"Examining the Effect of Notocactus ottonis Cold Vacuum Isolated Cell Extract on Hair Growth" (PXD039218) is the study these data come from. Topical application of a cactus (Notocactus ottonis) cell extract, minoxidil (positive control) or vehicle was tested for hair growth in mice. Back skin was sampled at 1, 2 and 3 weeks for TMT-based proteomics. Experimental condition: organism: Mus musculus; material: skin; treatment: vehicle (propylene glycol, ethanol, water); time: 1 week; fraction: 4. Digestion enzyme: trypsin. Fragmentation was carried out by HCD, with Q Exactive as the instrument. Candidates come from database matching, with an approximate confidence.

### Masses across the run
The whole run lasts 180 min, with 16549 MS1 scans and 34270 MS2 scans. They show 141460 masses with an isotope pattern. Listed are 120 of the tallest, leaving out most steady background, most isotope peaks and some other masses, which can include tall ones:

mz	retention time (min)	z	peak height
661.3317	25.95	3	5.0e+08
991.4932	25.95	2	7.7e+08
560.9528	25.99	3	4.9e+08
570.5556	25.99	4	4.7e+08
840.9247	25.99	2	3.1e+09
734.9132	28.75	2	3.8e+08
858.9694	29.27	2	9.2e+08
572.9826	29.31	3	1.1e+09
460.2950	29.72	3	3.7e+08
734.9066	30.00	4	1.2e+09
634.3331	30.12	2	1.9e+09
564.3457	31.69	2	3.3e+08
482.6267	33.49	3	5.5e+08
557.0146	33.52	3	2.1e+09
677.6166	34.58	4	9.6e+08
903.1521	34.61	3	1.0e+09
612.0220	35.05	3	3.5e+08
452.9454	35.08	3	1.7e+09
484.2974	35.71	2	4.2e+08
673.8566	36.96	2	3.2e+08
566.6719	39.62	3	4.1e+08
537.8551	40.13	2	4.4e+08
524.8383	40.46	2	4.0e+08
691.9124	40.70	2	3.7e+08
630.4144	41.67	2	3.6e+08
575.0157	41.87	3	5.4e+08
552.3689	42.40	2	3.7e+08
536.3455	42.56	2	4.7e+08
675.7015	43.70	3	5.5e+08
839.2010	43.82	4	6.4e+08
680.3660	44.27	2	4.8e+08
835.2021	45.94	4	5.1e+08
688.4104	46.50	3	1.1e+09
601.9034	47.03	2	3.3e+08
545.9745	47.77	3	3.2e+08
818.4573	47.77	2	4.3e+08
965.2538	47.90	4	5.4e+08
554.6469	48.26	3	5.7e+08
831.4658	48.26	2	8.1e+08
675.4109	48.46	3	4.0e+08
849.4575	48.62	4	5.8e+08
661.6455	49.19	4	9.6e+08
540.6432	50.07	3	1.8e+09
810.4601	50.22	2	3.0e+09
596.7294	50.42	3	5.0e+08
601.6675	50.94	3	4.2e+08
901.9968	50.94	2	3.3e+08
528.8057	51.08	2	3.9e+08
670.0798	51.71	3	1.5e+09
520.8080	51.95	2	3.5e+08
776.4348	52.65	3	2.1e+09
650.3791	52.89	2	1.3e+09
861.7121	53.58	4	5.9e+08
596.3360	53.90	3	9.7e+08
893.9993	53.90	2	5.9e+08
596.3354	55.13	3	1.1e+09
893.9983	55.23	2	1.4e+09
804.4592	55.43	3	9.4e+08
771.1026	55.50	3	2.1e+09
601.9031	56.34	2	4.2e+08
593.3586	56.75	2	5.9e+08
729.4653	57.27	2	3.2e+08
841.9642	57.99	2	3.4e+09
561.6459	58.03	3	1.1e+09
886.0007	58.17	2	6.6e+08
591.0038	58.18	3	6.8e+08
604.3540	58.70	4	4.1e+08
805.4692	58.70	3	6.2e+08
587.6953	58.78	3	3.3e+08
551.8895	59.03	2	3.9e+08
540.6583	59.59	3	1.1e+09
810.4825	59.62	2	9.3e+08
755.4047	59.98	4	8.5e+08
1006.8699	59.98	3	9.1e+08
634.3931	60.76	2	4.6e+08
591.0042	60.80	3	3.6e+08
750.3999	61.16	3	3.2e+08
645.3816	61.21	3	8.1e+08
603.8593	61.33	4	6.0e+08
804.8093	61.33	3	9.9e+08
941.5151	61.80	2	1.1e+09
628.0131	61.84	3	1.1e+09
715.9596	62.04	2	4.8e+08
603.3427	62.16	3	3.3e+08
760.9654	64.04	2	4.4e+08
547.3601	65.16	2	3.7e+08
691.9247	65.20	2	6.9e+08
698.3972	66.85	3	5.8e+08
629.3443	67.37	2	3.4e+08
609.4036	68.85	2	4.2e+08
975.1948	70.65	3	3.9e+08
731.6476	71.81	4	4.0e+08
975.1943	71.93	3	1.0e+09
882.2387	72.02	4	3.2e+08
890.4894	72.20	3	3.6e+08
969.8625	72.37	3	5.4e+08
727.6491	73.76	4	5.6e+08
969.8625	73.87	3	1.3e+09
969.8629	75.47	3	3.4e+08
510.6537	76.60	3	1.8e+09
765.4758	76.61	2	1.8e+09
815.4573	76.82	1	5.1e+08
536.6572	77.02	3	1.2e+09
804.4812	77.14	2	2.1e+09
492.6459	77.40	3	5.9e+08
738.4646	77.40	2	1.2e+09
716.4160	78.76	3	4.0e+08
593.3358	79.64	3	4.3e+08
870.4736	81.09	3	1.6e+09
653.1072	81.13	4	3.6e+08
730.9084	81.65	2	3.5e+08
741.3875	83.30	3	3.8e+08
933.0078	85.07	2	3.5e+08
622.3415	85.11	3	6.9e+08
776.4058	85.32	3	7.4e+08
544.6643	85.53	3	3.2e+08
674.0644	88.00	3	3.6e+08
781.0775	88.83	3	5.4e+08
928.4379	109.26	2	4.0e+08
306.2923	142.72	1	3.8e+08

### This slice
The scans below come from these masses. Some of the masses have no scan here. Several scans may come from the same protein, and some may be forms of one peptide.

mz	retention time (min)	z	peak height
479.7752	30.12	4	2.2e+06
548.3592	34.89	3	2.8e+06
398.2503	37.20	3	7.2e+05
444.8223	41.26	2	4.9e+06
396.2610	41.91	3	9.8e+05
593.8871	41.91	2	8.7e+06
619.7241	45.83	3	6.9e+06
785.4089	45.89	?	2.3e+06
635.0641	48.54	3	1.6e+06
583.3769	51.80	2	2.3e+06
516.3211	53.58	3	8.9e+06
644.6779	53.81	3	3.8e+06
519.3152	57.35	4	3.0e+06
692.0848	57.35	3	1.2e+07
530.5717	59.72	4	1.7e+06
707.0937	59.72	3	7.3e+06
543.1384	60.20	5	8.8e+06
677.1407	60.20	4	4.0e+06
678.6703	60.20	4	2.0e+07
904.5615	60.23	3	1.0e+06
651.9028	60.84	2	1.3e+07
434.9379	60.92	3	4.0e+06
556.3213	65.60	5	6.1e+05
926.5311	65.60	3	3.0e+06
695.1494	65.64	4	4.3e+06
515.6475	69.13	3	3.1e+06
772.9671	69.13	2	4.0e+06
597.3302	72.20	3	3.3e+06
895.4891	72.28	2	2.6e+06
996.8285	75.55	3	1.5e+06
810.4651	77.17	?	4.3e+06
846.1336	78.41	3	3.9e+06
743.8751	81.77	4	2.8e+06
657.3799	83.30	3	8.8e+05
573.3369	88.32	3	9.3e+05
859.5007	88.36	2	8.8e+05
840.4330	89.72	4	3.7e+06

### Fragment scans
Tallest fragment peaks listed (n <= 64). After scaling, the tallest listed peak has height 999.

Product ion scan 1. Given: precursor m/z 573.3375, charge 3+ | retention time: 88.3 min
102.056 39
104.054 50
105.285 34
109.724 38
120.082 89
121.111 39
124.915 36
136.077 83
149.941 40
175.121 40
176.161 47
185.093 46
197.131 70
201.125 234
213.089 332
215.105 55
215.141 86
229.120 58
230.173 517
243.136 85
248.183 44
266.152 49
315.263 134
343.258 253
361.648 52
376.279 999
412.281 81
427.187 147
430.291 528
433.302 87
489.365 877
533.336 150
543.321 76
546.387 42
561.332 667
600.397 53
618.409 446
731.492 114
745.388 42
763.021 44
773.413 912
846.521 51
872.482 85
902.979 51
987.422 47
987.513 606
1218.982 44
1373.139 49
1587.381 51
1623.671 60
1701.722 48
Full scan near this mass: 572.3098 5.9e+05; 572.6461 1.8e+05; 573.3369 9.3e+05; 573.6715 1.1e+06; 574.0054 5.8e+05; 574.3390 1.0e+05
Leading candidate: [TMT6plex]-ISMPDVDLELK[TMT6plex]
Probability: 99%
From: AHNAK nucleoprotein (Ahnak, E9Q616, Mus musculus)
Annotated peaks: y_1 (376.279) | b_5 (773.413) | y_2 (489.365) | b_3 (561.332) | b_7 (987.513) | b_2 (430.291) | tag ion (230.173) | y_3 (618.409) | int(PD) (213.089) | b_1 (343.258) | int(DL-CO) (201.125) | a_3 (533.336) | int(PDVD) (427.187) | a_1 (315.263) | y_4 (731.492) | int(LE-CO) (215.141) | b_6 (872.482) | int(LE) (243.136) | b_2-H2O (412.281) | b_3-H2O (543.321) | int(DL) (229.120) | int(DV) (215.105) | y_3-H2O (600.397) | y_5 (846.521) | Imm-M (104.054) | int(PD-CO) (185.093) | Imm-E (102.056)

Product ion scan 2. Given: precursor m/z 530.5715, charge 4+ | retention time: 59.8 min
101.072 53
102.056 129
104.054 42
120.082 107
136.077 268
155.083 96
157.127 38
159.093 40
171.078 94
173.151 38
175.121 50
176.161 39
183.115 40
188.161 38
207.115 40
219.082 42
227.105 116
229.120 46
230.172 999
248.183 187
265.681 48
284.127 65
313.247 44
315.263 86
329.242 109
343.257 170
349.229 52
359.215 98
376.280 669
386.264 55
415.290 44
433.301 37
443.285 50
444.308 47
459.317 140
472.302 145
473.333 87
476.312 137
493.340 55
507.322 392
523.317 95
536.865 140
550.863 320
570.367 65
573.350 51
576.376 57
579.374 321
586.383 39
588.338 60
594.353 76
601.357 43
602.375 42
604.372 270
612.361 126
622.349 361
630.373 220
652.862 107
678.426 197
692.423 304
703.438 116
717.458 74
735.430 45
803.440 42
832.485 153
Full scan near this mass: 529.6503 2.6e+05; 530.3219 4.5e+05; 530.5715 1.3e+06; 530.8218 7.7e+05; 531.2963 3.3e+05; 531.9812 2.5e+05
Leading candidate: [TMT6plex]-IEGTLK[TMT6plex]GPEIDMK[TMT6plex] selected as M+1
Probability: 99%
From: AHNAK nucleoprotein (Ahnak, E9Q616, Mus musculus)
Annotated peaks: tag ion (230.172) | y_1 (376.280) | y_2 (507.322) | y_3 (622.349) | b_7++ (579.374) | b_6++ (550.863) | b_9++ (692.423) | b_4 (630.373) | b_1 (343.257) | b_2 (472.302) | Imm-E (102.056) | b_4-H2O (612.361) | int(PE) (227.105) | y_4-H2O++ (359.215) | int(GP) (155.083) | a_1 (315.263) | b_7-H2O++ (570.367) | int(GPE) (284.127) | a_2 (444.308) | int(ID) (229.120) | y_4 (735.430) | int(K[TMT6plex]G) (415.290) | a_4 (602.375) | Imm-M (104.054)

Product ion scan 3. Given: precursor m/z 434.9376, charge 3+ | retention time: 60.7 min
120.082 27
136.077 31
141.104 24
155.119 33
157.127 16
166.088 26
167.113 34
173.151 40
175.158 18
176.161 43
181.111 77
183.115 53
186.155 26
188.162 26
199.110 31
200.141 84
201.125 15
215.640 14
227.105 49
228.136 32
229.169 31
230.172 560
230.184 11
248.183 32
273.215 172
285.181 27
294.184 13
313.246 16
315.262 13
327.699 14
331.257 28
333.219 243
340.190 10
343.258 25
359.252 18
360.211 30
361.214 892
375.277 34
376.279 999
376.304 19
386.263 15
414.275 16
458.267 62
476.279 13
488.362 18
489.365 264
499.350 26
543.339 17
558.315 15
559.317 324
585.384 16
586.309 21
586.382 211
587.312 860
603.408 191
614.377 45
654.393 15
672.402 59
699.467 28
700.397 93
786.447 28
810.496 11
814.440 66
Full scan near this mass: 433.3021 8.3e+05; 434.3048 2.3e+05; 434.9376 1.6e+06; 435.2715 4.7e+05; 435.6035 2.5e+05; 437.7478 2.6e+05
Leading candidate: [TMT6plex]-MPEINIK[TMT6plex]
Probability: 99%
From: AHNAK nucleoprotein (Ahnak, E9Q616, Mus musculus)
Annotated peaks: y_1 (376.279) | b_1 (361.214) | b_3 (587.312) | tag ion (230.172) | a_3 (559.317) | y_2 (489.365) | a_1 (333.219) | y_3-NH3 (586.382) | y_3 (603.408) | b_4 (700.397) | int(IN-CO) (200.141) | b_5 (814.440) | b_2 (458.267) | a_4 (672.402) | int(PE) (227.105) | int(IN) (228.136) | int(PE-CO) (199.110) | y_4-NH3 (699.467) | a_5 (786.447) | y_1-NH3 (359.252) | int(PEI) (340.190)

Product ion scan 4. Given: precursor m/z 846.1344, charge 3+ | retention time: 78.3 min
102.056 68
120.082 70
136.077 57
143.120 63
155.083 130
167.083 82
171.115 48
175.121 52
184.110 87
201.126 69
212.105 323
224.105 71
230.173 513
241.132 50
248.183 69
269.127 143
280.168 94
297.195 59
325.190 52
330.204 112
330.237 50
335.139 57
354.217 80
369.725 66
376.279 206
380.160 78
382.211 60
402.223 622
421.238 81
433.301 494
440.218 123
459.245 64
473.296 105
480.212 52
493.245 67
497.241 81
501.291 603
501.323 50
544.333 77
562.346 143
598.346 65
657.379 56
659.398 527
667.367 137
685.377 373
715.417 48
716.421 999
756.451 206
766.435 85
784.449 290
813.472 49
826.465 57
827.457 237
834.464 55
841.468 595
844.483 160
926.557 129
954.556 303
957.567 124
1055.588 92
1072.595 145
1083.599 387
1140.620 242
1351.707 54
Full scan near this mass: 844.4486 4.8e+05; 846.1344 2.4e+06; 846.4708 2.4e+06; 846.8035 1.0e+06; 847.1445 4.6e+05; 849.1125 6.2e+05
Leading candidate: [TMT6plex]-GDVPSVGLEGPNIDLQGPEGK[TMT6plex]
Probability: 99%
From: AHNAK nucleoprotein (Ahnak, E9Q616, Mus musculus)
Annotated peaks: y_5 (716.421) | b_2 (402.223) | b_3 (501.291) | b_7 (841.468) | y_4 (659.398) | tag ion (230.173) | y_2 (433.301) | b_9 (1083.599) | b_5 (685.377) | int(PN) (212.105) | b_8 (954.556) | b_6 (784.449) | b_10 (1140.620) | y_6-NH3 (827.457) | y_1 (376.279) | a_6 (756.451) | y_6 (844.483) | y_8 (1072.595) | y_3 (562.346) | int(GPN) (269.127) | b_5-H2O (667.367) | int(GP) (155.083) | a_8 (926.557) | y_7 (957.567) | int(PNID) (440.218) | y_4++ (330.204) | a_3 (473.296) | int(PN-CO) (184.110) | b_6-H2O (766.435) | y_3-H2O (544.333) | Imm-E (102.056) | b_4 (598.346) | int(GL-CO) (143.120) | int(GPNI) (382.211) | y_6-H2O (826.465) | a_5 (657.379) | b_12 (1351.707) | int(PNI) (325.190) | a_7 (813.472) | int(GL) (171.115)

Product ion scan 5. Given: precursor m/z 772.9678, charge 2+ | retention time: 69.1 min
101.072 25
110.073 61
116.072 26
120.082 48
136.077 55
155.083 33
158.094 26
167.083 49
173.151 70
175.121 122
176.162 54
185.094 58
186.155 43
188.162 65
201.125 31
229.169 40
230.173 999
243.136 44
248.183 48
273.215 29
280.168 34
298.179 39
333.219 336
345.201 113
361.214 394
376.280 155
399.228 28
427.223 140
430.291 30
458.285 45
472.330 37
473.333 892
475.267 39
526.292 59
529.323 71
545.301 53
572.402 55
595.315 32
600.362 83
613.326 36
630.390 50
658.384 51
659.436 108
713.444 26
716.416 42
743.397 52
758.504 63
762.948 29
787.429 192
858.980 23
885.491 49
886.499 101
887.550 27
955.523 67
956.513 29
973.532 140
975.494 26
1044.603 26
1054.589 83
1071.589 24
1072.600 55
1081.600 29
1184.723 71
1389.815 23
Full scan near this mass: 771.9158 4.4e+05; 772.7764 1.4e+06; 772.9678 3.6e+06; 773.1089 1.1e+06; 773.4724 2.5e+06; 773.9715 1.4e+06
Leading candidate: [TMT6plex]-MPSLEVSVPK[TMT6plex]
Probability: 99%
From: AHNAK nucleoprotein (Ahnak, E9Q616, Mus musculus)
Annotated peaks: tag ion (230.173) | y_2 (473.333) | b_1 (361.214) | a_1 (333.219) | b_5 (787.429) | y_1 (376.280) | b_7 (973.532) | int(PSLE) (427.223) | y_4 (659.436) | b_6 (886.499) | b_8-H2O (1054.589) | y_9 (1184.723) | b_7-H2O (955.523) | y_5 (758.504) | int(PSLEV) (526.292) | int(PS) (185.094) | b_8 (1072.600) | y_3 (572.402) | b_3 (545.301) | b_4 (658.384) | a_4 (630.390) | int(PS-H2O) (167.083) | int(LE) (243.136) | int(PSL) (298.179) | int(PSLEVS) (613.326) | int(PSL-H2O) (280.168) | int(SL) (201.125) | y_6 (887.550) | a_8 (1044.603)

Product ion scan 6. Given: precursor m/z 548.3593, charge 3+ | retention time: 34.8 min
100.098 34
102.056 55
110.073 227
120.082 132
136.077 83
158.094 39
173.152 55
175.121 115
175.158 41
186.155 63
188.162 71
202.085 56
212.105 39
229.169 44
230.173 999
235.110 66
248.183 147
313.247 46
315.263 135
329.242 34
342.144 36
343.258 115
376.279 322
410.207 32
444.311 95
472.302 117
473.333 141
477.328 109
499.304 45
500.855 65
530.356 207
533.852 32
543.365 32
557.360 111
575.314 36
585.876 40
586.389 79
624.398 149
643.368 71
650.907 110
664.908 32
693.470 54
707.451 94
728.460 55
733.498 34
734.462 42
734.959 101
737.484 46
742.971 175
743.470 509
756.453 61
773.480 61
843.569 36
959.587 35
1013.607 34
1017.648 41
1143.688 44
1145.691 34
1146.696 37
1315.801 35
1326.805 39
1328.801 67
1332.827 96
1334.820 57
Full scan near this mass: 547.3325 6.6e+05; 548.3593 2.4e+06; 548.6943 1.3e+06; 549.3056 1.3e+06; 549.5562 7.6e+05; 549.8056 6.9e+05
Leading candidate: [TMT6plex]-IEGNLK[TMT6plex]GPK[TMT6plex]
Probability: 99%
From: AHNAK nucleoprotein (Ahnak, E9Q616, Mus musculus)
Annotated peaks: tag ion (230.173) | y_1 (376.279) | y_3 (530.356) | y_2 (473.333) | a_1 (315.263) | b_2 (472.302) | b_1 (343.258) | b_6++ (557.360) | y_8++ (650.907) | y_4++ (444.311) | y_7++ (586.389) | b_4 (643.368) | y_5++ (500.855) | b_5 (756.453) | a_5 (728.460) | Imm-E (102.056) | b_7++ (585.876)

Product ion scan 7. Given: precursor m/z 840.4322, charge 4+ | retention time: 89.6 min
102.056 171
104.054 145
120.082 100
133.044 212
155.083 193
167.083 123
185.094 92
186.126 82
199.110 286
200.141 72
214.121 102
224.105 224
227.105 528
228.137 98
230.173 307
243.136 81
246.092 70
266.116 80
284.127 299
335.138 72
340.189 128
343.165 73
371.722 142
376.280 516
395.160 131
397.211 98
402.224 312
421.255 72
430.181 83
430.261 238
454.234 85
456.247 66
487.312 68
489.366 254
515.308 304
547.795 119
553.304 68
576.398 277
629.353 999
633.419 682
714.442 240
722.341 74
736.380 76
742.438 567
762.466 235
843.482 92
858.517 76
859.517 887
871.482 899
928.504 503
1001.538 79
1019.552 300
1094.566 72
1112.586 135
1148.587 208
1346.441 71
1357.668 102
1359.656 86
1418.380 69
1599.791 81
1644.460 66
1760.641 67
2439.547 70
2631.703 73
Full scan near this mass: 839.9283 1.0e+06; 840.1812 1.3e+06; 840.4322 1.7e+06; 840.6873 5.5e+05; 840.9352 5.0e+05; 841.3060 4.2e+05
Leading candidate: [TMT6plex]-GDINIEGPSMNIEGPELNVEC[Carbamidomethyl]PEGSLK[TMT6plex] selected as M+2
Probability: 80%
Competing matches: [TMT6plex]-GDINIEGPSMNIEGPELN[Deamidated]VEC[Carbamidomethyl]PEGSLK[TMT6plex] selected as M+1 - 15%
Either deamidation, or the instrument picked a heavier isotope.
From: AHNAK nucleoprotein (Ahnak, E9Q616, Mus musculus)
Annotated peaks (top candidate): b_4 (629.353) | b_6 (871.482) | y_6 (859.517) | y_4 (633.419) | b_5 (742.438) | int(PE) (227.105) | y_1 (376.280) | b_7 (928.504) | b_2 (402.224) | tag ion (230.173) | b_3 (515.308) | y_7 (1019.552) | int(EGP) (284.127) | int(PE-CO) (199.110) | y_3 (576.398) | y_2 (489.366) | a_5 (714.442) | y_6++ (430.261) | y_5 (762.466) | Imm-C(cam) (133.044) | y_8 (1148.587) | int(GP) (155.083) | Imm-E (102.056) | Imm-M (104.054) | b_9 (1112.586) | int(PEL) (340.189) | int(PS-H2O) (167.083) | int(NV) (214.121) | b_11 (1357.668) | int(IN) (228.137) | int(IEGP) (397.211) | int(PS) (185.094) | a_6 (843.482) | int(PELN) (454.234) | int(PSMN) (430.181) | int(NV-CO) (186.126) | int(IE) (243.136) | int(EGP-H2O) (266.116) | y_7-H2O (1001.538) | int(DIN) (343.165) | y_6-H2O++ (421.255) | int(IN-CO) (200.141) | int(MN) (246.092) | int(PELNV) (553.304) | a_3 (487.312) | int(DINI) (456.247)

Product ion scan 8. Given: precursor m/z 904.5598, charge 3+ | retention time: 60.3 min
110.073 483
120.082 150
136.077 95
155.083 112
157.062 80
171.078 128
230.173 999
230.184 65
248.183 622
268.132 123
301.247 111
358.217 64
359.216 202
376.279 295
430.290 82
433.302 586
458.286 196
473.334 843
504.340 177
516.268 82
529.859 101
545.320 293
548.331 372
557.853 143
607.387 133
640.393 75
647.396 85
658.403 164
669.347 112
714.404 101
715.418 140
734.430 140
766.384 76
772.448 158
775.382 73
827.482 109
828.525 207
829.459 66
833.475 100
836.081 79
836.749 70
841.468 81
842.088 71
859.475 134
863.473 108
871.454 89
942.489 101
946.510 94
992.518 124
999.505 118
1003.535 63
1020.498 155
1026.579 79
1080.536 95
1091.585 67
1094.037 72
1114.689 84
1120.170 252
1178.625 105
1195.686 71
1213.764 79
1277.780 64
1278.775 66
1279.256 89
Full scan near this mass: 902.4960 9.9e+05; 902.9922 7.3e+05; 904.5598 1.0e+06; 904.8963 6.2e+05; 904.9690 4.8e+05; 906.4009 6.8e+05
Leading candidate: [TMT6plex]-VEGEIK[TMT6plex]VPEVDIK[TMT6plex]DPK[TMT6plex]
Probability: 90%
From: AHNAK nucleoprotein (Ahnak, E9Q616, Mus musculus)
Annotated peaks: tag ion (230.173) | y_2 (473.334) | y_1 (376.279) | b_14++ (1120.170) | b_2 (458.286) | b_6++ (557.853) | b_7++ (607.387) | a_1 (301.247) | b_11++ (827.482) | y_5++ (529.859) | b_8-NH3++ (647.396) | b_6 (1114.689) | a_2 (430.290) | b_7 (1213.764)

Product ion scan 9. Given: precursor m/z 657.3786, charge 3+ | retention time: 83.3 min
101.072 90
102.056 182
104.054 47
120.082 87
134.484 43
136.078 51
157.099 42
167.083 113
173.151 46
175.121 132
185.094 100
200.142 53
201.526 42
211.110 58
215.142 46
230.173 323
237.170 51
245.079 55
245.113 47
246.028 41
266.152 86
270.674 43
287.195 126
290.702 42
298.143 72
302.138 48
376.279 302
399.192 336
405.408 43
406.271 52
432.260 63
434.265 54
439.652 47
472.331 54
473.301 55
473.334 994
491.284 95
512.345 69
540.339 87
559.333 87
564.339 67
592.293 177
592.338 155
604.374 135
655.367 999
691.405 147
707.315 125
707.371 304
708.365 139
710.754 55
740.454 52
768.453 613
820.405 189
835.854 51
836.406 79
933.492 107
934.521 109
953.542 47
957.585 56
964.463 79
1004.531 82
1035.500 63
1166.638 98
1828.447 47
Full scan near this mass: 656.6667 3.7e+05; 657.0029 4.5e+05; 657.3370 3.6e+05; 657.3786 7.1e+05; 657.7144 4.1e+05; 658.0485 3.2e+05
Leading candidate: [TMT6plex]-GPGVDLPSVDLSMPK[TMT6plex]
Probability: 99%
From: AHNAK nucleoprotein (Ahnak, E9Q616, Mus musculus)
Annotated peaks: b_5 (655.367) | y_2 (473.334) | b_6 (768.453) | int(PSVD) (399.192) | tag ion (230.173) | y_1 (376.279) | y_4 (691.405) | y_3 (604.374) | b_1 (287.195) | int(PS-H2O) (167.083) | b_8-H2O (934.521) | int(PS) (185.094) | b_10 (1166.638) | b_4 (540.339) | a_4 (512.345) | a_6 (740.454) | y_2++ (237.170) | int(SVD) (302.138) | Imm-M (104.054) | int(GV) (157.099)
Likely co-fragmented peptide: [TMT6plex]-GFGTDEQAIIDC[Carbamidomethyl]LGSR (3+, m/z 656.67): y_1 (175.121) | y_4 (432.260) | b_2 (434.265) | b_3 (491.284) | y_5 (592.293) | b_4 (592.338) | y_7 (820.405) | b_6 (836.406) | y_8 (933.492) | b_7 (964.463) | y_9 (1004.531) | b_8 (1035.500)

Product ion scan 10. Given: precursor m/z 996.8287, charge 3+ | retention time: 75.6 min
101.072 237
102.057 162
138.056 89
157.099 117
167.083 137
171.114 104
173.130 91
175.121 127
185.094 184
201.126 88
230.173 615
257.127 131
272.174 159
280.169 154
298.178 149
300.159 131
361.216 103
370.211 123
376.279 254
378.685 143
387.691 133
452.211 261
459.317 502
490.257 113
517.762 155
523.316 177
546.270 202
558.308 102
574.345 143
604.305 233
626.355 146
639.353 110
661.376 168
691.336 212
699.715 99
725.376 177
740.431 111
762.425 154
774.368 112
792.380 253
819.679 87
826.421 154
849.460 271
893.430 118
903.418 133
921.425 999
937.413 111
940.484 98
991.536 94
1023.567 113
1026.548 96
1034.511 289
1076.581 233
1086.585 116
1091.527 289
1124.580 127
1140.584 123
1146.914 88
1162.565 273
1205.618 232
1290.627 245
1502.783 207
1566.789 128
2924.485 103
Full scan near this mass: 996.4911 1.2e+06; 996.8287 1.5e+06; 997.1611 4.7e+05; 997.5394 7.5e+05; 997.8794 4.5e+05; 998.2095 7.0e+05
Leading candidate: [TMT6plex]-MEGGSTEIGAQMPSLEGGLSTSDM[Oxidation]K[TMT6plex] selected as M+1
Probability: 99%
From: AHNAK nucleoprotein (Ahnak, E9Q616, Mus musculus)
Annotated peaks: b_7 (921.425) | tag ion (230.173) | y_2-CH4SO (459.317) | b_8 (1034.511) | b_9 (1091.527) | b_10 (1162.565) | y_6-CH4SO (849.460) | y_1 (376.279) | b_6 (792.380) | b_11 (1290.627) | Imm-Q (101.072) | b_4 (604.305) | y_9-CH4SO (1076.581) | b_5 (691.336) | y_2 (523.316) | y_4 (725.376) | y_4-CH4SO (661.376) | Imm-E (102.057) | y_5 (826.421) | y_5-CH4SO (762.425) | int(PSL-H2O) (280.169) | int(PSL) (298.178) | y_3-CH4SO (574.345) | b_7-H2O (903.418) | int(GAQ) (257.127) | int(EIG) (300.159) | y_13 (1566.789) | int(IGAQ) (370.211) | y_9 (1140.584) | a_7 (893.430) | b_2 (490.257) | b_6-H2O (774.368) | b_1 (361.216) | y_7 (1026.548)

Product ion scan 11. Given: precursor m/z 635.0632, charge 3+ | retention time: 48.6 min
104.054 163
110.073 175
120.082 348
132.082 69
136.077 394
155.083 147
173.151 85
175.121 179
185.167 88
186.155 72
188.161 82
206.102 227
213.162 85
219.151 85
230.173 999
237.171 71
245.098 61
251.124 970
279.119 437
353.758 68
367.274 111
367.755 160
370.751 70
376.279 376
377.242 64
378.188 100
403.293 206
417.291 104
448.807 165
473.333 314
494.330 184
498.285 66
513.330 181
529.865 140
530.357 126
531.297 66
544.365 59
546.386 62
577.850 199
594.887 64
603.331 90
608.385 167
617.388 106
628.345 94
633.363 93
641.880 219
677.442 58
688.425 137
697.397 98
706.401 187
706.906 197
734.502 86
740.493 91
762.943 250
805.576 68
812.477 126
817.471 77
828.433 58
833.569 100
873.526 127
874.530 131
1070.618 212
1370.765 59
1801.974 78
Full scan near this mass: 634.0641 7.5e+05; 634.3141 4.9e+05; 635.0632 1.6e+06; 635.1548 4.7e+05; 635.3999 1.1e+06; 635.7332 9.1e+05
Leading candidate: [TMT6plex]-FK[TMT6plex]VPGVEASGPK[TMT6plex]
Probability: 99%
From: AHNAK nucleoprotein (Ahnak, E9Q616, Mus musculus)
Annotated peaks: tag ion (230.173) | y_1 (376.279) | Imm-F (120.082) | y_2 (473.333) | y_9 (1070.618) | b_5++ (494.330) | y_3-NH3 (513.330) | b_7++ (608.385) | b_2++ (367.755) | y_5 (688.425) | y_3 (530.357) | y_4 (617.388) | b_3++ (417.291) | b_3 (833.569) | b_2 (734.502) | y_6 (817.471) | y_2++ (237.171) | a_3 (805.576) | b_1 (377.242)

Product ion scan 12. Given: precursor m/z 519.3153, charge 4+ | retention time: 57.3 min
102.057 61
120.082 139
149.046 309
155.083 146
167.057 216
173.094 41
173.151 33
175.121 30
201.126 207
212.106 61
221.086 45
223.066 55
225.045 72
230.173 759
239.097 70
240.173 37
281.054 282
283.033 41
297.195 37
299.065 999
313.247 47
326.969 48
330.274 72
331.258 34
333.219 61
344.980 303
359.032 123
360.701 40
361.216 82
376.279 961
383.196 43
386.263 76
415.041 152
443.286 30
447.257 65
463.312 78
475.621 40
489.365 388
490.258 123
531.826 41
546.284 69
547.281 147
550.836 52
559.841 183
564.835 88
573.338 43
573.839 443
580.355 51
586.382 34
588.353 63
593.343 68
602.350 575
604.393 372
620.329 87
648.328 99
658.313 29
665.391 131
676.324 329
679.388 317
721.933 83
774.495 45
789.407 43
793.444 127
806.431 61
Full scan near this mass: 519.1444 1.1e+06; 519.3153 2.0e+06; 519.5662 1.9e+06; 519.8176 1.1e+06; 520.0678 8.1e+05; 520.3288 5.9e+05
Leading candidate: [TMT6plex]-MEGELK[TMT6plex]GPGIDIK[TMT6plex]
Probability: 99%
From: AHNAK nucleoprotein (Ahnak, E9Q616, Mus musculus)
Annotated peaks: y_1 (376.279) | tag ion (230.173) | b_7++ (602.350) | b_6++ (573.839) | y_2 (489.365) | y_3 (604.393) | b_4 (676.324) | b_9++ (679.388) | b_3 (547.281) | int(GP) (155.083) | b_11++ (793.444) | b_2 (490.258) | a_4 (648.328) | b_6-H2O++ (564.835) | b_1 (361.216) | b_7-H2O++ (593.343) | int(GPG) (212.106) | Imm-E (102.057) | a_1 (333.219) | y_5 (774.495) | int(PGID) (383.196) | b_5 (789.407) | y_3-H2O (586.382) | b_4-H2O (658.313)

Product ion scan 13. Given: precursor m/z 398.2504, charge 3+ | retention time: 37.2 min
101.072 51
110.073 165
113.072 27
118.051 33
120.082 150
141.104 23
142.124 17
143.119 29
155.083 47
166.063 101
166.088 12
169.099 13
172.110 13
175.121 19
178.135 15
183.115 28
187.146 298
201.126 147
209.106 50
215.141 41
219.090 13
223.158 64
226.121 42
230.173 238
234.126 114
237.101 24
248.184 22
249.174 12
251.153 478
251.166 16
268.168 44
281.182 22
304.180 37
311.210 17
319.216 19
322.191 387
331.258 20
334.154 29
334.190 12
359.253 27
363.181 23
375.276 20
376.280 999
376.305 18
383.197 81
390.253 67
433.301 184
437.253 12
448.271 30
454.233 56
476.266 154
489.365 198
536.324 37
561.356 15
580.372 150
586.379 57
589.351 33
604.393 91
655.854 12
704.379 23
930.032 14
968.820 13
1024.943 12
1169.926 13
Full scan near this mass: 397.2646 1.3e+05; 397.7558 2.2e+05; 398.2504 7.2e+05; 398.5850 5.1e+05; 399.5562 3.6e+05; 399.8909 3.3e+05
Leading candidate: LHAPGLDLK[TMT6plex]
Probability: 99%
From: AHNAK nucleoprotein (Ahnak, E9Q616, Mus musculus)
Annotated peaks: y_1 (376.280) | b_2 (251.153) | b_3 (322.191) | tag ion (230.173) | y_2 (489.365) | Imm-H (110.073) | b_5 (476.266) | y_3 (604.393) | int(PGLD) (383.197) | a_2 (223.158) | y_3-H2O (586.379) | int(HA) (209.106) | int(PG) (155.083) | int(PGL) (268.168) | int(APG) (226.121) | b_3-H2O (304.180) | b_6 (589.351) | a_5 (448.271) | y_1-NH3 (359.253) | int(AP-CO) (141.104) | b_7 (704.379) | int(HAPG) (363.181) | a_6 (561.356) | int(AP) (169.099)

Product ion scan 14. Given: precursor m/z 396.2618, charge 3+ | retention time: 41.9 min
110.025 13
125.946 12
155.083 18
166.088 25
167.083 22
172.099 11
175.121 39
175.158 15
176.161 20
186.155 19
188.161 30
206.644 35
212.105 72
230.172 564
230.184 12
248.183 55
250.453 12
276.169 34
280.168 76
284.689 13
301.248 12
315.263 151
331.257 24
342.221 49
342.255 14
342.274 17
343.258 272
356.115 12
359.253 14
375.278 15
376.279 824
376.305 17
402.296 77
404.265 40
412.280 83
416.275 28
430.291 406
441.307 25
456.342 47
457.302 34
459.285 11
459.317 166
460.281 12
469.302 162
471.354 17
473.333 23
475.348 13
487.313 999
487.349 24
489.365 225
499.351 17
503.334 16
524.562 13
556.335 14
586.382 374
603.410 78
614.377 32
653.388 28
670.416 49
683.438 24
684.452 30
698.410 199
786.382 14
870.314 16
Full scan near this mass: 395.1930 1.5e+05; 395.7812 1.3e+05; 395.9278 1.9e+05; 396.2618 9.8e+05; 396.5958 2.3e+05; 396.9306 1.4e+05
Leading candidate: [TMT6plex]-LSGPNLK[TMT6plex]
Probability: 99%
From: AHNAK nucleoprotein (Ahnak, E9Q616, Mus musculus)
Annotated peaks: b_3 (487.313) | y_1 (376.279) | tag ion (230.172) | b_2 (430.291) | y_3-NH3 (586.382) | b_1 (343.258) | y_2 (489.365) | b_5 (698.410) | a_3 (459.317) | b_3-H2O (469.302) | a_1 (315.263) | b_2-H2O (412.280) | y_3 (603.410) | a_2 (402.296) | int(PN) (212.105) | y_4-NH3++ (342.221) | a_5 (670.416) | y_4-NH3 (683.438) | int(GP) (155.083) | y_2-H2O (471.354) | y_1-NH3 (359.253)

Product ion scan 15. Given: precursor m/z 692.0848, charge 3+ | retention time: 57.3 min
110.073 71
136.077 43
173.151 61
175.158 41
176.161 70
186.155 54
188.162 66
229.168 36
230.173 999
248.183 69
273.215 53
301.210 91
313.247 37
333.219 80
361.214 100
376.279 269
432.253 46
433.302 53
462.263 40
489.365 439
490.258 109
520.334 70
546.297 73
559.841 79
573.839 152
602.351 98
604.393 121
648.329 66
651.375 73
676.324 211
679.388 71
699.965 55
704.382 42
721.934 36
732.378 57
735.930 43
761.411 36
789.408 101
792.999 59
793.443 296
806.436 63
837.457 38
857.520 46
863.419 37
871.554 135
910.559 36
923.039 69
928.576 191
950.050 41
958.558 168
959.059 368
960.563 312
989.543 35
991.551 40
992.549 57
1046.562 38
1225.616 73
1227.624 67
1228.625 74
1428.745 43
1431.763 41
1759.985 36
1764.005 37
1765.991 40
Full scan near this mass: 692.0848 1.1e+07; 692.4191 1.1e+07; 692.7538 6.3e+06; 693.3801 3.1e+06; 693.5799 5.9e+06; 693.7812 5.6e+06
The same neutral mass as scan 12, at another charge and at about the same time. The peaks in common include that scan's b_5, b_6++, b_7++, b_9++, b_11++, y_1, y_2 and y_3.
Leading candidate: [TMT6plex]-MEGELK[TMT6plex]GPGIDIK[TMT6plex]
Probability: 99%
From: AHNAK nucleoprotein (Ahnak, E9Q616, Mus musculus)
Annotated peaks: tag ion (230.173) | y_2 (489.365) | b_11++ (793.443) | y_1 (376.279) | b_4 (676.324) | y_7 (928.576) | b_6++ (573.839) | y_6 (871.554) | y_3 (604.393) | b_2 (490.258) | b_5 (789.408) | b_1 (361.214) | b_7++ (602.351) | a_1 (333.219) | b_9++ (679.388) | a_4 (648.329) | y_11++ (792.999) | y_9++ (699.965) | y_12++ (857.520) | b_10++ (735.930) | a_2 (462.263) | y_7-H2O (910.559) | a_5 (761.411)

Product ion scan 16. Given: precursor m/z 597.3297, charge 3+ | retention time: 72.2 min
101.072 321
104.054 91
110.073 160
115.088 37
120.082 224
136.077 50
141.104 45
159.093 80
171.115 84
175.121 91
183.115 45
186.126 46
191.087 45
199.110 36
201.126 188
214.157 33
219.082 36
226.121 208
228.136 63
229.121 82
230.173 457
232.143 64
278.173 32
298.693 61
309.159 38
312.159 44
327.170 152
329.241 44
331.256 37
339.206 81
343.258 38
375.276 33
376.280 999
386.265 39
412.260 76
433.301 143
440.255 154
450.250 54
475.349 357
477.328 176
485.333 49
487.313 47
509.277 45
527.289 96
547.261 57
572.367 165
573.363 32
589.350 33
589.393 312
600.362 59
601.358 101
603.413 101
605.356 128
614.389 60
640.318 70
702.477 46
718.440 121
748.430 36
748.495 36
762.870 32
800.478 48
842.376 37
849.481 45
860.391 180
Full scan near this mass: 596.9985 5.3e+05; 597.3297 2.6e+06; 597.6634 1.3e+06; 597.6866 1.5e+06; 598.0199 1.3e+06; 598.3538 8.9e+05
Leading candidate: TPQISMSDIDLNVK[TMT6plex]
Probability: 99%
From: AHNAK nucleoprotein (Ahnak, E9Q616, Mus musculus)
Annotated peaks: y_1 (376.280) | tag ion (230.173) | y_2 (475.349) | Imm-Q (101.072) | y_3 (589.393) | int(PQ) (226.121) | int(IS) (201.126) | b_8 (860.391) | y_3-NH3 (572.367) | b_4 (440.255) | b_3 (327.170) | b_5 (527.289) | Imm-M (104.054) | a_2 (171.115) | int(DI) (229.121) | int(PQI) (339.206) | a_4 (412.260) | b_6-H2O (640.318) | int(LN) (228.136) | y_5-NH3 (800.478) | y_4 (702.477) | int(SM-CO) (191.087) | int(IS-H2O) (183.115) | b_5-H2O (509.277) | b_3-H2O (309.159) | b_8-H2O (842.376) | b_2 (199.110) | int(SM) (219.082)

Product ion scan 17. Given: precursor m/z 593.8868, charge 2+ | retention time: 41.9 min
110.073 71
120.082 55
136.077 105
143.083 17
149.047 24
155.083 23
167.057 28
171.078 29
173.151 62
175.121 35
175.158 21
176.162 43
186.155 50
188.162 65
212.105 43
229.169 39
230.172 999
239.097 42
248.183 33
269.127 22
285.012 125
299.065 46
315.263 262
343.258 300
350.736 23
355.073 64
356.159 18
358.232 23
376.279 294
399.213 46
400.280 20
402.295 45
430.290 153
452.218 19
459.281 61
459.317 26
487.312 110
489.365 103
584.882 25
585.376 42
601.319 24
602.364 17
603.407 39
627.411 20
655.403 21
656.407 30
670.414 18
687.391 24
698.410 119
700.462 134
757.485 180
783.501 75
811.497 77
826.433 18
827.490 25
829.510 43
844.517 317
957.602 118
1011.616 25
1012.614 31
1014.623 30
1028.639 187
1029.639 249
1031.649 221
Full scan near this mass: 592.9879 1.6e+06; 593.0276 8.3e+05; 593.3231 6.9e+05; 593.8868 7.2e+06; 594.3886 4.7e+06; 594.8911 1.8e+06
The same neutral mass as scan 14, in a different charge state and at about the same time. Recurring here: that scan's b_1, b_2, b_3, b_5, y_1, y_2 and y_3.
Leading candidate: [TMT6plex]-LSGPNLK[TMT6plex]
Probability: 99%
From: AHNAK nucleoprotein (Ahnak, E9Q616, Mus musculus)
Annotated peaks: tag ion (230.172) | y_6 (844.517) | b_1 (343.258) | y_1 (376.279) | a_1 (315.263) | y_5 (757.485) | b_2 (430.290) | y_4 (700.462) | b_5 (698.410) | b_3 (487.312) | y_2 (489.365) | b_6 (811.497) | a_6 (783.501) | a_2 (402.295) | int(PN) (212.105) | prec-NH3++ (585.376) | y_3 (603.407) | a_3 (459.317) | prec-H2O++ (584.882) | y_6-NH3 (827.490) | y_4++ (350.736) | int(GP) (155.083) | int(GPN) (269.127) | int(SGPN) (356.159) | a_5 (670.414)

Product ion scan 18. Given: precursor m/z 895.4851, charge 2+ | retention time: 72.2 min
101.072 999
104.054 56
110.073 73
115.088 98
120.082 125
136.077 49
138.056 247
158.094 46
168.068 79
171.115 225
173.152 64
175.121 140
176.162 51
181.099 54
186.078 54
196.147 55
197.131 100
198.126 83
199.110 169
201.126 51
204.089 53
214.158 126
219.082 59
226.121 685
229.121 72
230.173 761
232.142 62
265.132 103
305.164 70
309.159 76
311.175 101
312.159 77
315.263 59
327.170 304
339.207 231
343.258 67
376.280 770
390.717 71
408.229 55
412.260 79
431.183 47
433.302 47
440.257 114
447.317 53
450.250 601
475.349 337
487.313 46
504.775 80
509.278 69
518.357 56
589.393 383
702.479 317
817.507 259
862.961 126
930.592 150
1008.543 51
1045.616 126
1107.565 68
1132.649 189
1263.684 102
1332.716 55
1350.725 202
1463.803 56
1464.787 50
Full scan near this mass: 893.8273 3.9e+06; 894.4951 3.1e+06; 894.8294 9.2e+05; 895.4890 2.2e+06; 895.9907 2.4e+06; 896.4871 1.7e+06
The same neutral mass as scan 16, in a different charge state and at about the same time. Shared peaks include that scan's b_2, b_3, b_4, y_1, y_2, y_3 and y_4.
Leading candidate: TPQISMSDIDLNVK[TMT6plex]
Probability: 90%
From: AHNAK nucleoprotein (Ahnak, E9Q616, Mus musculus)
Annotated peaks: Imm-Q (101.072) | y_1 (376.280) | tag ion (230.173) | y_3 (589.393) | y_2 (475.349) | y_4 (702.479) | b_3 (327.170) | y_5 (817.507) | int(PQI) (339.207) | a_2 (171.115) | y_10 (1350.725) | y_8 (1132.649) | b_2 (199.110) | y_6 (930.592) | y_7 (1045.616) | b_4 (440.257) | y_9 (1263.684) | a_4 (412.260) | b_3-H2O (309.159) | b_5-H2O (509.278) | Imm-M (104.054) | y_11 (1463.803) | y_10-H2O (1332.716) | b_2-H2O (181.099) | int(SDID) (431.183)

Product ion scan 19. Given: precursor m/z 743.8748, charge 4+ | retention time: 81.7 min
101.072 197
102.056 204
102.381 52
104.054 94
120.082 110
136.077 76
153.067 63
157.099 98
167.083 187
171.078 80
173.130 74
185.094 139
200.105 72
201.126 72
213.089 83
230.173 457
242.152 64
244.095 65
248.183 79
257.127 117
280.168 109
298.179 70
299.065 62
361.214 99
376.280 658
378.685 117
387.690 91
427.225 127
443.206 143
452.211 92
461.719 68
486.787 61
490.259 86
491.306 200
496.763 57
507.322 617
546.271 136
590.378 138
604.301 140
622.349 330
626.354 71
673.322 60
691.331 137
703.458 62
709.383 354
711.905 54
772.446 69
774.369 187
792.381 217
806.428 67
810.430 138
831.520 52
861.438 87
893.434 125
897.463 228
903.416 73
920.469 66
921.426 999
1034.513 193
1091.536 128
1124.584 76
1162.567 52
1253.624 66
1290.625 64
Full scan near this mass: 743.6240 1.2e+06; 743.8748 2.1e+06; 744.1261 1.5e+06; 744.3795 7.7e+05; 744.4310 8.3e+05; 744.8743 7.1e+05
Leading candidate: [TMT6plex]-MEGGSTEIGAQMPSLEGGLSTSDMK[TMT6plex] selected as M+1
Probability: 99%
From: AHNAK nucleoprotein (Ahnak, E9Q616, Mus musculus)
Annotated peaks: b_7 (921.426) | y_1 (376.280) | y_2 (507.322) | tag ion (230.173) | y_4 (709.383) | y_3 (622.349) | y_6 (897.463) | b_6 (792.381) | Imm-E (102.056) | Imm-Q (101.072) | b_8 (1034.513) | b_6-H2O (774.369) | int(PS-H2O) (167.083) | b_4 (604.301) | int(PS) (185.094) | y_5 (810.430) | b_5 (691.331) | b_9 (1091.536) | int(PSLE) (427.225) | a_7 (893.434) | int(GAQ) (257.127) | int(PSL-H2O) (280.168) | b_1 (361.214) | int(PS-CO) (157.099) | Imm-M (104.054) | b_2 (490.259) | y_9 (1124.584) | int(SL-CO) (173.130) | b_7-H2O (903.416) | int(AQ) (200.105) | int(SL) (201.126) | int(PSL) (298.179) | y_10 (1253.624) | int(EGG) (244.095) | b_11 (1290.625) | int(IGA) (242.152) | b_5-H2O (673.322) | b_10 (1162.567)

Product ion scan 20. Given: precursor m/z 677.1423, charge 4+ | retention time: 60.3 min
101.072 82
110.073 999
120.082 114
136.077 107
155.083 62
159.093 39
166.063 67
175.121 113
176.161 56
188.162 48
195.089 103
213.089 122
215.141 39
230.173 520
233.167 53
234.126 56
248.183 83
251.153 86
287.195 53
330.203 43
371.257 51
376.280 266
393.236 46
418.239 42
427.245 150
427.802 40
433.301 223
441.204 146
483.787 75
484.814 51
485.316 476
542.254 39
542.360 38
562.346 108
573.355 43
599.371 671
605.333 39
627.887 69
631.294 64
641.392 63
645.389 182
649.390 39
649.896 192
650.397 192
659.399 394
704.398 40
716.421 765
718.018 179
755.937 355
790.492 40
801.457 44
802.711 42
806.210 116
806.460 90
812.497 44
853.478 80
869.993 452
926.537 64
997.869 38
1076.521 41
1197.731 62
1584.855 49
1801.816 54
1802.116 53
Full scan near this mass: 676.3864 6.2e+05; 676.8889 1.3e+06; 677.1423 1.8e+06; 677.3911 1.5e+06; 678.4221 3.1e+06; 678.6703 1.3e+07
Leading candidate: [TMT6plex]-GPK[TMT6plex]LDIDTPDIDIHGPEGK[TMT6plex] selected as M+1
Probability: 99%
From: AHNAK nucleoprotein (Ahnak, E9Q616, Mus musculus)
Annotated peaks: Imm-H (110.073) | y_5 (716.421) | b_7++ (599.371) | tag ion (230.173) | b_5++ (485.316) | b_12++ (869.993) | y_4 (659.399) | b_10++ (755.937) | y_1 (376.280) | y_2 (433.301) | b_8++ 13C (650.397) | b_8++ (649.896) | y_6++ (427.245) | int(PDID) (441.204) | int(PD) (213.089) | y_3 (562.346) | int(HG) (195.089) | int(IH) (251.153) | y_6 (853.478) | y_7++ (483.787) | b_13++ (926.537) | y_4-H2O (641.392) | int(GP) (155.083) | b_7 (1197.731) | b_1 (287.195) | b_3++ (371.257) | y_4++ (330.203) | y_6-H2O++ (418.239) | b_4++ (427.802)

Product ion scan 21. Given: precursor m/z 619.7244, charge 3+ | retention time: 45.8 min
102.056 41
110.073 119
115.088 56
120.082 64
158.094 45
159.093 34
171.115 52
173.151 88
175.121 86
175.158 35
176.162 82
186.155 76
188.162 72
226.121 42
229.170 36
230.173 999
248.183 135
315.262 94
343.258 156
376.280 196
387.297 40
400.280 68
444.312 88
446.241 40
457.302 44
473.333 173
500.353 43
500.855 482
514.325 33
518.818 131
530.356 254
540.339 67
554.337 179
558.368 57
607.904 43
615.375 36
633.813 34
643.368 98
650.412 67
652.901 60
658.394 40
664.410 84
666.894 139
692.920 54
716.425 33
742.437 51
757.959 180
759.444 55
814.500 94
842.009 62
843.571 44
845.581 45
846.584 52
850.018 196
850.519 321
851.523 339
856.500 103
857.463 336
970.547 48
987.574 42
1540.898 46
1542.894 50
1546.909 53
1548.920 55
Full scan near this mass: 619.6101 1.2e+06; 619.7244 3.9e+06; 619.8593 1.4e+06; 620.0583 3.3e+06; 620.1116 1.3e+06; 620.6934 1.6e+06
Leading candidate: [TMT6plex]-LGGGEVDLK[TMT6plex]GPK[TMT6plex]
Probability: 99%
From: AHNAK nucleoprotein (Ahnak, E9Q616, Mus musculus)
Annotated peaks: tag ion (230.173) | y_5++ (500.855) | b_7 (857.463) | y_3 (530.356) | y_1 (376.280) | y_11++ (757.959) | y_2 (473.333) | b_1 (343.258) | b_5 (643.368) | a_1 (315.262) | y_4++ (444.312) | b_9++ (664.410) | b_2 (400.280) | y_6++ (558.368) | b_10++ (692.920) | b_6 (742.437) | b_8 (970.547) | b_3 (457.302) | y_7++ (607.904) | Imm-E (102.056) | a_5 (615.375) | b_4 (514.325)

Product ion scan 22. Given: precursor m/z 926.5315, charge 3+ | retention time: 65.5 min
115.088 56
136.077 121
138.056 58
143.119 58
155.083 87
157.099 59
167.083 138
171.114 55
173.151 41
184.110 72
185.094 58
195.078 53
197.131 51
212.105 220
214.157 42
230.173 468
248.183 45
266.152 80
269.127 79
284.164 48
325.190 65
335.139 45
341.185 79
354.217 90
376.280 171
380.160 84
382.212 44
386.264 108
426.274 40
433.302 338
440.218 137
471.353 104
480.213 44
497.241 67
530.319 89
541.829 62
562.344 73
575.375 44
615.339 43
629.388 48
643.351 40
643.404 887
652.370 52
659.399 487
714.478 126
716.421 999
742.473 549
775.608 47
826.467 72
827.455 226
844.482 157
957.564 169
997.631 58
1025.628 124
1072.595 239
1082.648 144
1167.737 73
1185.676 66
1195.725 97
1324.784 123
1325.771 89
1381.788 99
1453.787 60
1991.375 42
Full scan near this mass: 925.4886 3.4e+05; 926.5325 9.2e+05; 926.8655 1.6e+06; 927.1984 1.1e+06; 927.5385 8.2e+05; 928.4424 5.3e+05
Relative to scan 4, this peptide measures about 241.19 Da heavier. The peaks in common include scan 4's y_1, y_2, y_3, y_4, y_5, y_6, y_7 and y_8. Shifted by that mass: scan 4's b_2 to 643.404 (b_4 here), b_3 to 742.473 (b_5 here), b_6 to 1025.628 (b_8 here), b_7 to 1082.648 (b_9 here), b_8 to 1195.725 (b_10 here).
Leading candidate: IK[TMT6plex]GDVPSVGLEGPNIDLQGPEGK[TMT6plex]
Probability: 99%
From: AHNAK nucleoprotein (Ahnak, E9Q616, Mus musculus)
Annotated peaks: y_5 (716.421) | b_4 (643.404) | b_5 (742.473) | y_4 (659.399) | tag ion (230.173) | y_2 (433.302) | y_8 (1072.595) | y_6-NH3 (827.455) | int(PN) (212.105) | y_1 (376.280) | y_7 (957.564) | y_6 (844.482) | b_9 (1082.648) | int(PS-H2O) (167.083) | int(PNID) (440.218) | a_5 (714.478) | b_8 (1025.628) | b_11 (1324.784) | b_2 (471.353) | b_10 (1195.725) | int(K[TMT6plex]GD) (530.319) | int(GP) (155.083) | int(VPS-H2O) (266.152) | int(GPN) (269.127) | int(PSVG) (341.185) | a_10 (1167.737) | y_3 (562.344) | int(PN-CO) (184.110) | y_6-H2O (826.467) | y_9 (1185.676) | int(PNI) (325.190) | b_9++ (541.829) | y_12 (1453.787) | int(VG) (157.099) | a_8 (997.631) | int(GL-CO) (143.119) | int(PS) (185.094) | int(GL) (171.114) | int(VP) (197.131) | int(VPS) (284.164) | int(K[TMT6plex]GDV) (629.388) | int(GPNI) (382.212)

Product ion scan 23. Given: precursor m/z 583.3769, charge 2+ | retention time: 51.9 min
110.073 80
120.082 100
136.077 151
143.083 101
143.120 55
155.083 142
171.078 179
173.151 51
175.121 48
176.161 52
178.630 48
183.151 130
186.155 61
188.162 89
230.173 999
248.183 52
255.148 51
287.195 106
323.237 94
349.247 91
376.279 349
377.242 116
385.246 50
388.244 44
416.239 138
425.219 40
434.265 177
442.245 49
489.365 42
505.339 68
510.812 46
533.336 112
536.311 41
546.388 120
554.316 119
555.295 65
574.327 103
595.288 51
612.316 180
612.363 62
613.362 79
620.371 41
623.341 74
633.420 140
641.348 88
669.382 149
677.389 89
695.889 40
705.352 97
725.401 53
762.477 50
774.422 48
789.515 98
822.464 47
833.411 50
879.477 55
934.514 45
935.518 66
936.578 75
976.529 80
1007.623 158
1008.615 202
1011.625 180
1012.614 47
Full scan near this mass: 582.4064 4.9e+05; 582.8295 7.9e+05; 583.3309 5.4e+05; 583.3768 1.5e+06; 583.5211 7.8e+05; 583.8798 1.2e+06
Leading candidate: [TMT6plex]-FGVSGIK[TMT6plex]
Probability: 99%
From: AHNAK nucleoprotein (Ahnak, E9Q616, Mus musculus)
Annotated peaks: tag ion (230.173) | y_1 (376.279) | b_2 (434.265) | y_4 (633.420) | y_3 (546.388) | b_1 (377.242) | b_3 (533.336) | Imm-F (120.082) | y_6 (789.515) | a_1 (349.247) | b_5 (677.389) | a_3 (505.339) | y_2 (489.365) | b_4 (620.371)

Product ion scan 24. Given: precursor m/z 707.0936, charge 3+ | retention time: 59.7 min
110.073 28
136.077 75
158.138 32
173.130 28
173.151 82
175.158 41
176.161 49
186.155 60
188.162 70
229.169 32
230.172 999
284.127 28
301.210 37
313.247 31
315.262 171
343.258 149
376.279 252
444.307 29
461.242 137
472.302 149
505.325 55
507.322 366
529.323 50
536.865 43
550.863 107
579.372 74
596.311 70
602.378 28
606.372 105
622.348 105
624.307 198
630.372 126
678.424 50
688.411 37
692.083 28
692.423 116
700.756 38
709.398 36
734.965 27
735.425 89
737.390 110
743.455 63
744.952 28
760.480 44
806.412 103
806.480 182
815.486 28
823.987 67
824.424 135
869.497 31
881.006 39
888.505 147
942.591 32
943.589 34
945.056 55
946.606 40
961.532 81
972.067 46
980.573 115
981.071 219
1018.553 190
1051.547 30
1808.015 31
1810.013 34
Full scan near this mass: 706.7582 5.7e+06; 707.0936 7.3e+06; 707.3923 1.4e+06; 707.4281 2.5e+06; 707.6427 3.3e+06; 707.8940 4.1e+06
Leading candidate: [TMT6plex]-IEGTLK[TMT6plex]GPEIDMK[TMT6plex] selected as M+1
Probability: 99%
From: AHNAK nucleoprotein (Ahnak, E9Q616, Mus musculus)
Annotated peaks: tag ion (230.172) | y_2 (507.322) | y_1 (376.279) | y_7 (1018.553) | b_11++ (806.480) | a_1 (315.262) | b_1 (343.258) | b_2 (472.302) | y_12++ (888.505) | b_4 (630.372) | b_9++ (692.423) | b_6++ (550.863) | y_3 (622.348) | y_6 (961.532) | b_7++ (579.372) | y_11++ (823.987) | b_5 (743.455) | b_3 (529.323) | prec-H2O+++ (700.756) | y_8++ (688.411) | a_2 (444.307) | a_4 (602.378) | int(GPE) (284.127) | y_9++ (744.952)

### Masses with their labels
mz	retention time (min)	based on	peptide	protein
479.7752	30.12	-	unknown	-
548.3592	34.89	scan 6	[TMT6plex]-IEGNLK[TMT6plex]GPK[TMT6plex]	Ahnak
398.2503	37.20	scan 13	LHAPGLDLK[TMT6plex]	Ahnak
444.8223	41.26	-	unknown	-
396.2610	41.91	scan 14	[TMT6plex]-LSGPNLK[TMT6plex]	Ahnak
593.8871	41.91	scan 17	[TMT6plex]-LSGPNLK[TMT6plex]	Ahnak
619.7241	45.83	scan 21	[TMT6plex]-LGGGEVDLK[TMT6plex]GPK[TMT6plex]	Ahnak
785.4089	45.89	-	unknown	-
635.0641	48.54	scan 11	[TMT6plex]-FK[TMT6plex]VPGVEASGPK[TMT6plex]	Ahnak
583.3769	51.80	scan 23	[TMT6plex]-FGVSGIK[TMT6plex]	Ahnak
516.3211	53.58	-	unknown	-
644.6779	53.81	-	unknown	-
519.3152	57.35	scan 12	[TMT6plex]-MEGELK[TMT6plex]GPGIDIK[TMT6plex]	Ahnak
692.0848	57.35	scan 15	[TMT6plex]-MEGELK[TMT6plex]GPGIDIK[TMT6plex]	Ahnak
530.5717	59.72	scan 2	[TMT6plex]-IEGTLK[TMT6plex]GPEIDMK[TMT6plex] selected as M+1	Ahnak
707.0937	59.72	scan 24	[TMT6plex]-IEGTLK[TMT6plex]GPEIDMK[TMT6plex] selected as M+1	Ahnak
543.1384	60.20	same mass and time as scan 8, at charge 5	[TMT6plex]-VEGEIK[TMT6plex]VPEVDIK[TMT6plex]DPK[TMT6plex]	Ahnak
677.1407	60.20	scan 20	[TMT6plex]-GPK[TMT6plex]LDIDTPDIDIHGPEGK[TMT6plex] selected as M+1	Ahnak
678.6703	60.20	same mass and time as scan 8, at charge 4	[TMT6plex]-VEGEIK[TMT6plex]VPEVDIK[TMT6plex]DPK[TMT6plex]	Ahnak
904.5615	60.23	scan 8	[TMT6plex]-VEGEIK[TMT6plex]VPEVDIK[TMT6plex]DPK[TMT6plex]	Ahnak
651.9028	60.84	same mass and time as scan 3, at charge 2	[TMT6plex]-MPEINIK[TMT6plex]	Ahnak
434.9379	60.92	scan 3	[TMT6plex]-MPEINIK[TMT6plex]	Ahnak
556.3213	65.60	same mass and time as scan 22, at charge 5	IK[TMT6plex]GDVPSVGLEGPNIDLQGPEGK[TMT6plex]	Ahnak
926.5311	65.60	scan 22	IK[TMT6plex]GDVPSVGLEGPNIDLQGPEGK[TMT6plex]	Ahnak
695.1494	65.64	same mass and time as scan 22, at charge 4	IK[TMT6plex]GDVPSVGLEGPNIDLQGPEGK[TMT6plex]	Ahnak
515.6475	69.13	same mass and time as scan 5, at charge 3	[TMT6plex]-MPSLEVSVPK[TMT6plex]	Ahnak
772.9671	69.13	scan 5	[TMT6plex]-MPSLEVSVPK[TMT6plex]	Ahnak
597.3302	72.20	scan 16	TPQISMSDIDLNVK[TMT6plex]	Ahnak
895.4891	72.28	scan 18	TPQISMSDIDLNVK[TMT6plex]	Ahnak
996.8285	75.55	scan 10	[TMT6plex]-MEGGSTEIGAQMPSLEGGLSTSDM[Oxidation]K[TMT6plex] selected as M+1	Ahnak
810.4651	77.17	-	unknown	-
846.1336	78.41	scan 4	[TMT6plex]-GDVPSVGLEGPNIDLQGPEGK[TMT6plex]	Ahnak
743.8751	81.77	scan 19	[TMT6plex]-MEGGSTEIGAQMPSLEGGLSTSDMK[TMT6plex] selected as M+1	Ahnak
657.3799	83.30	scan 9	[TMT6plex]-GPGVDLPSVDLSMPK[TMT6plex]	Ahnak
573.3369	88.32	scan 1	[TMT6plex]-ISMPDVDLELK[TMT6plex]	Ahnak
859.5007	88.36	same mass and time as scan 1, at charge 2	[TMT6plex]-ISMPDVDLELK[TMT6plex]	Ahnak
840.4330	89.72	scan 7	[TMT6plex]-GDINIEGPSMNIEGPELNVEC[Carbamidomethyl]PEGSLK[TMT6plex] selected as M+2 (uncertain)	Ahnak

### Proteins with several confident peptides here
- Scans 1, 2, 3, 4, 5, 6, 7, 8, 9, 10, 11, 12, 13, 14, 15, 16, 17, 18, 19, 20, 21, 22, 23 and 24: 19 peptides of AHNAK nucleoprotein (Ahnak, E9Q616, Mus musculus). These scans cover residues 3210-3216, 3229-3255, 3552-3567, 4188-4200, 4294-4307, 4335-4353, 4617-4623, 4627-4637, 4652-4664, 4677-4693, 4715-4726, 4923-4943, 4988-5010, 5028-5052, 5062-5076 and 5104-5112 of its 5656 residues.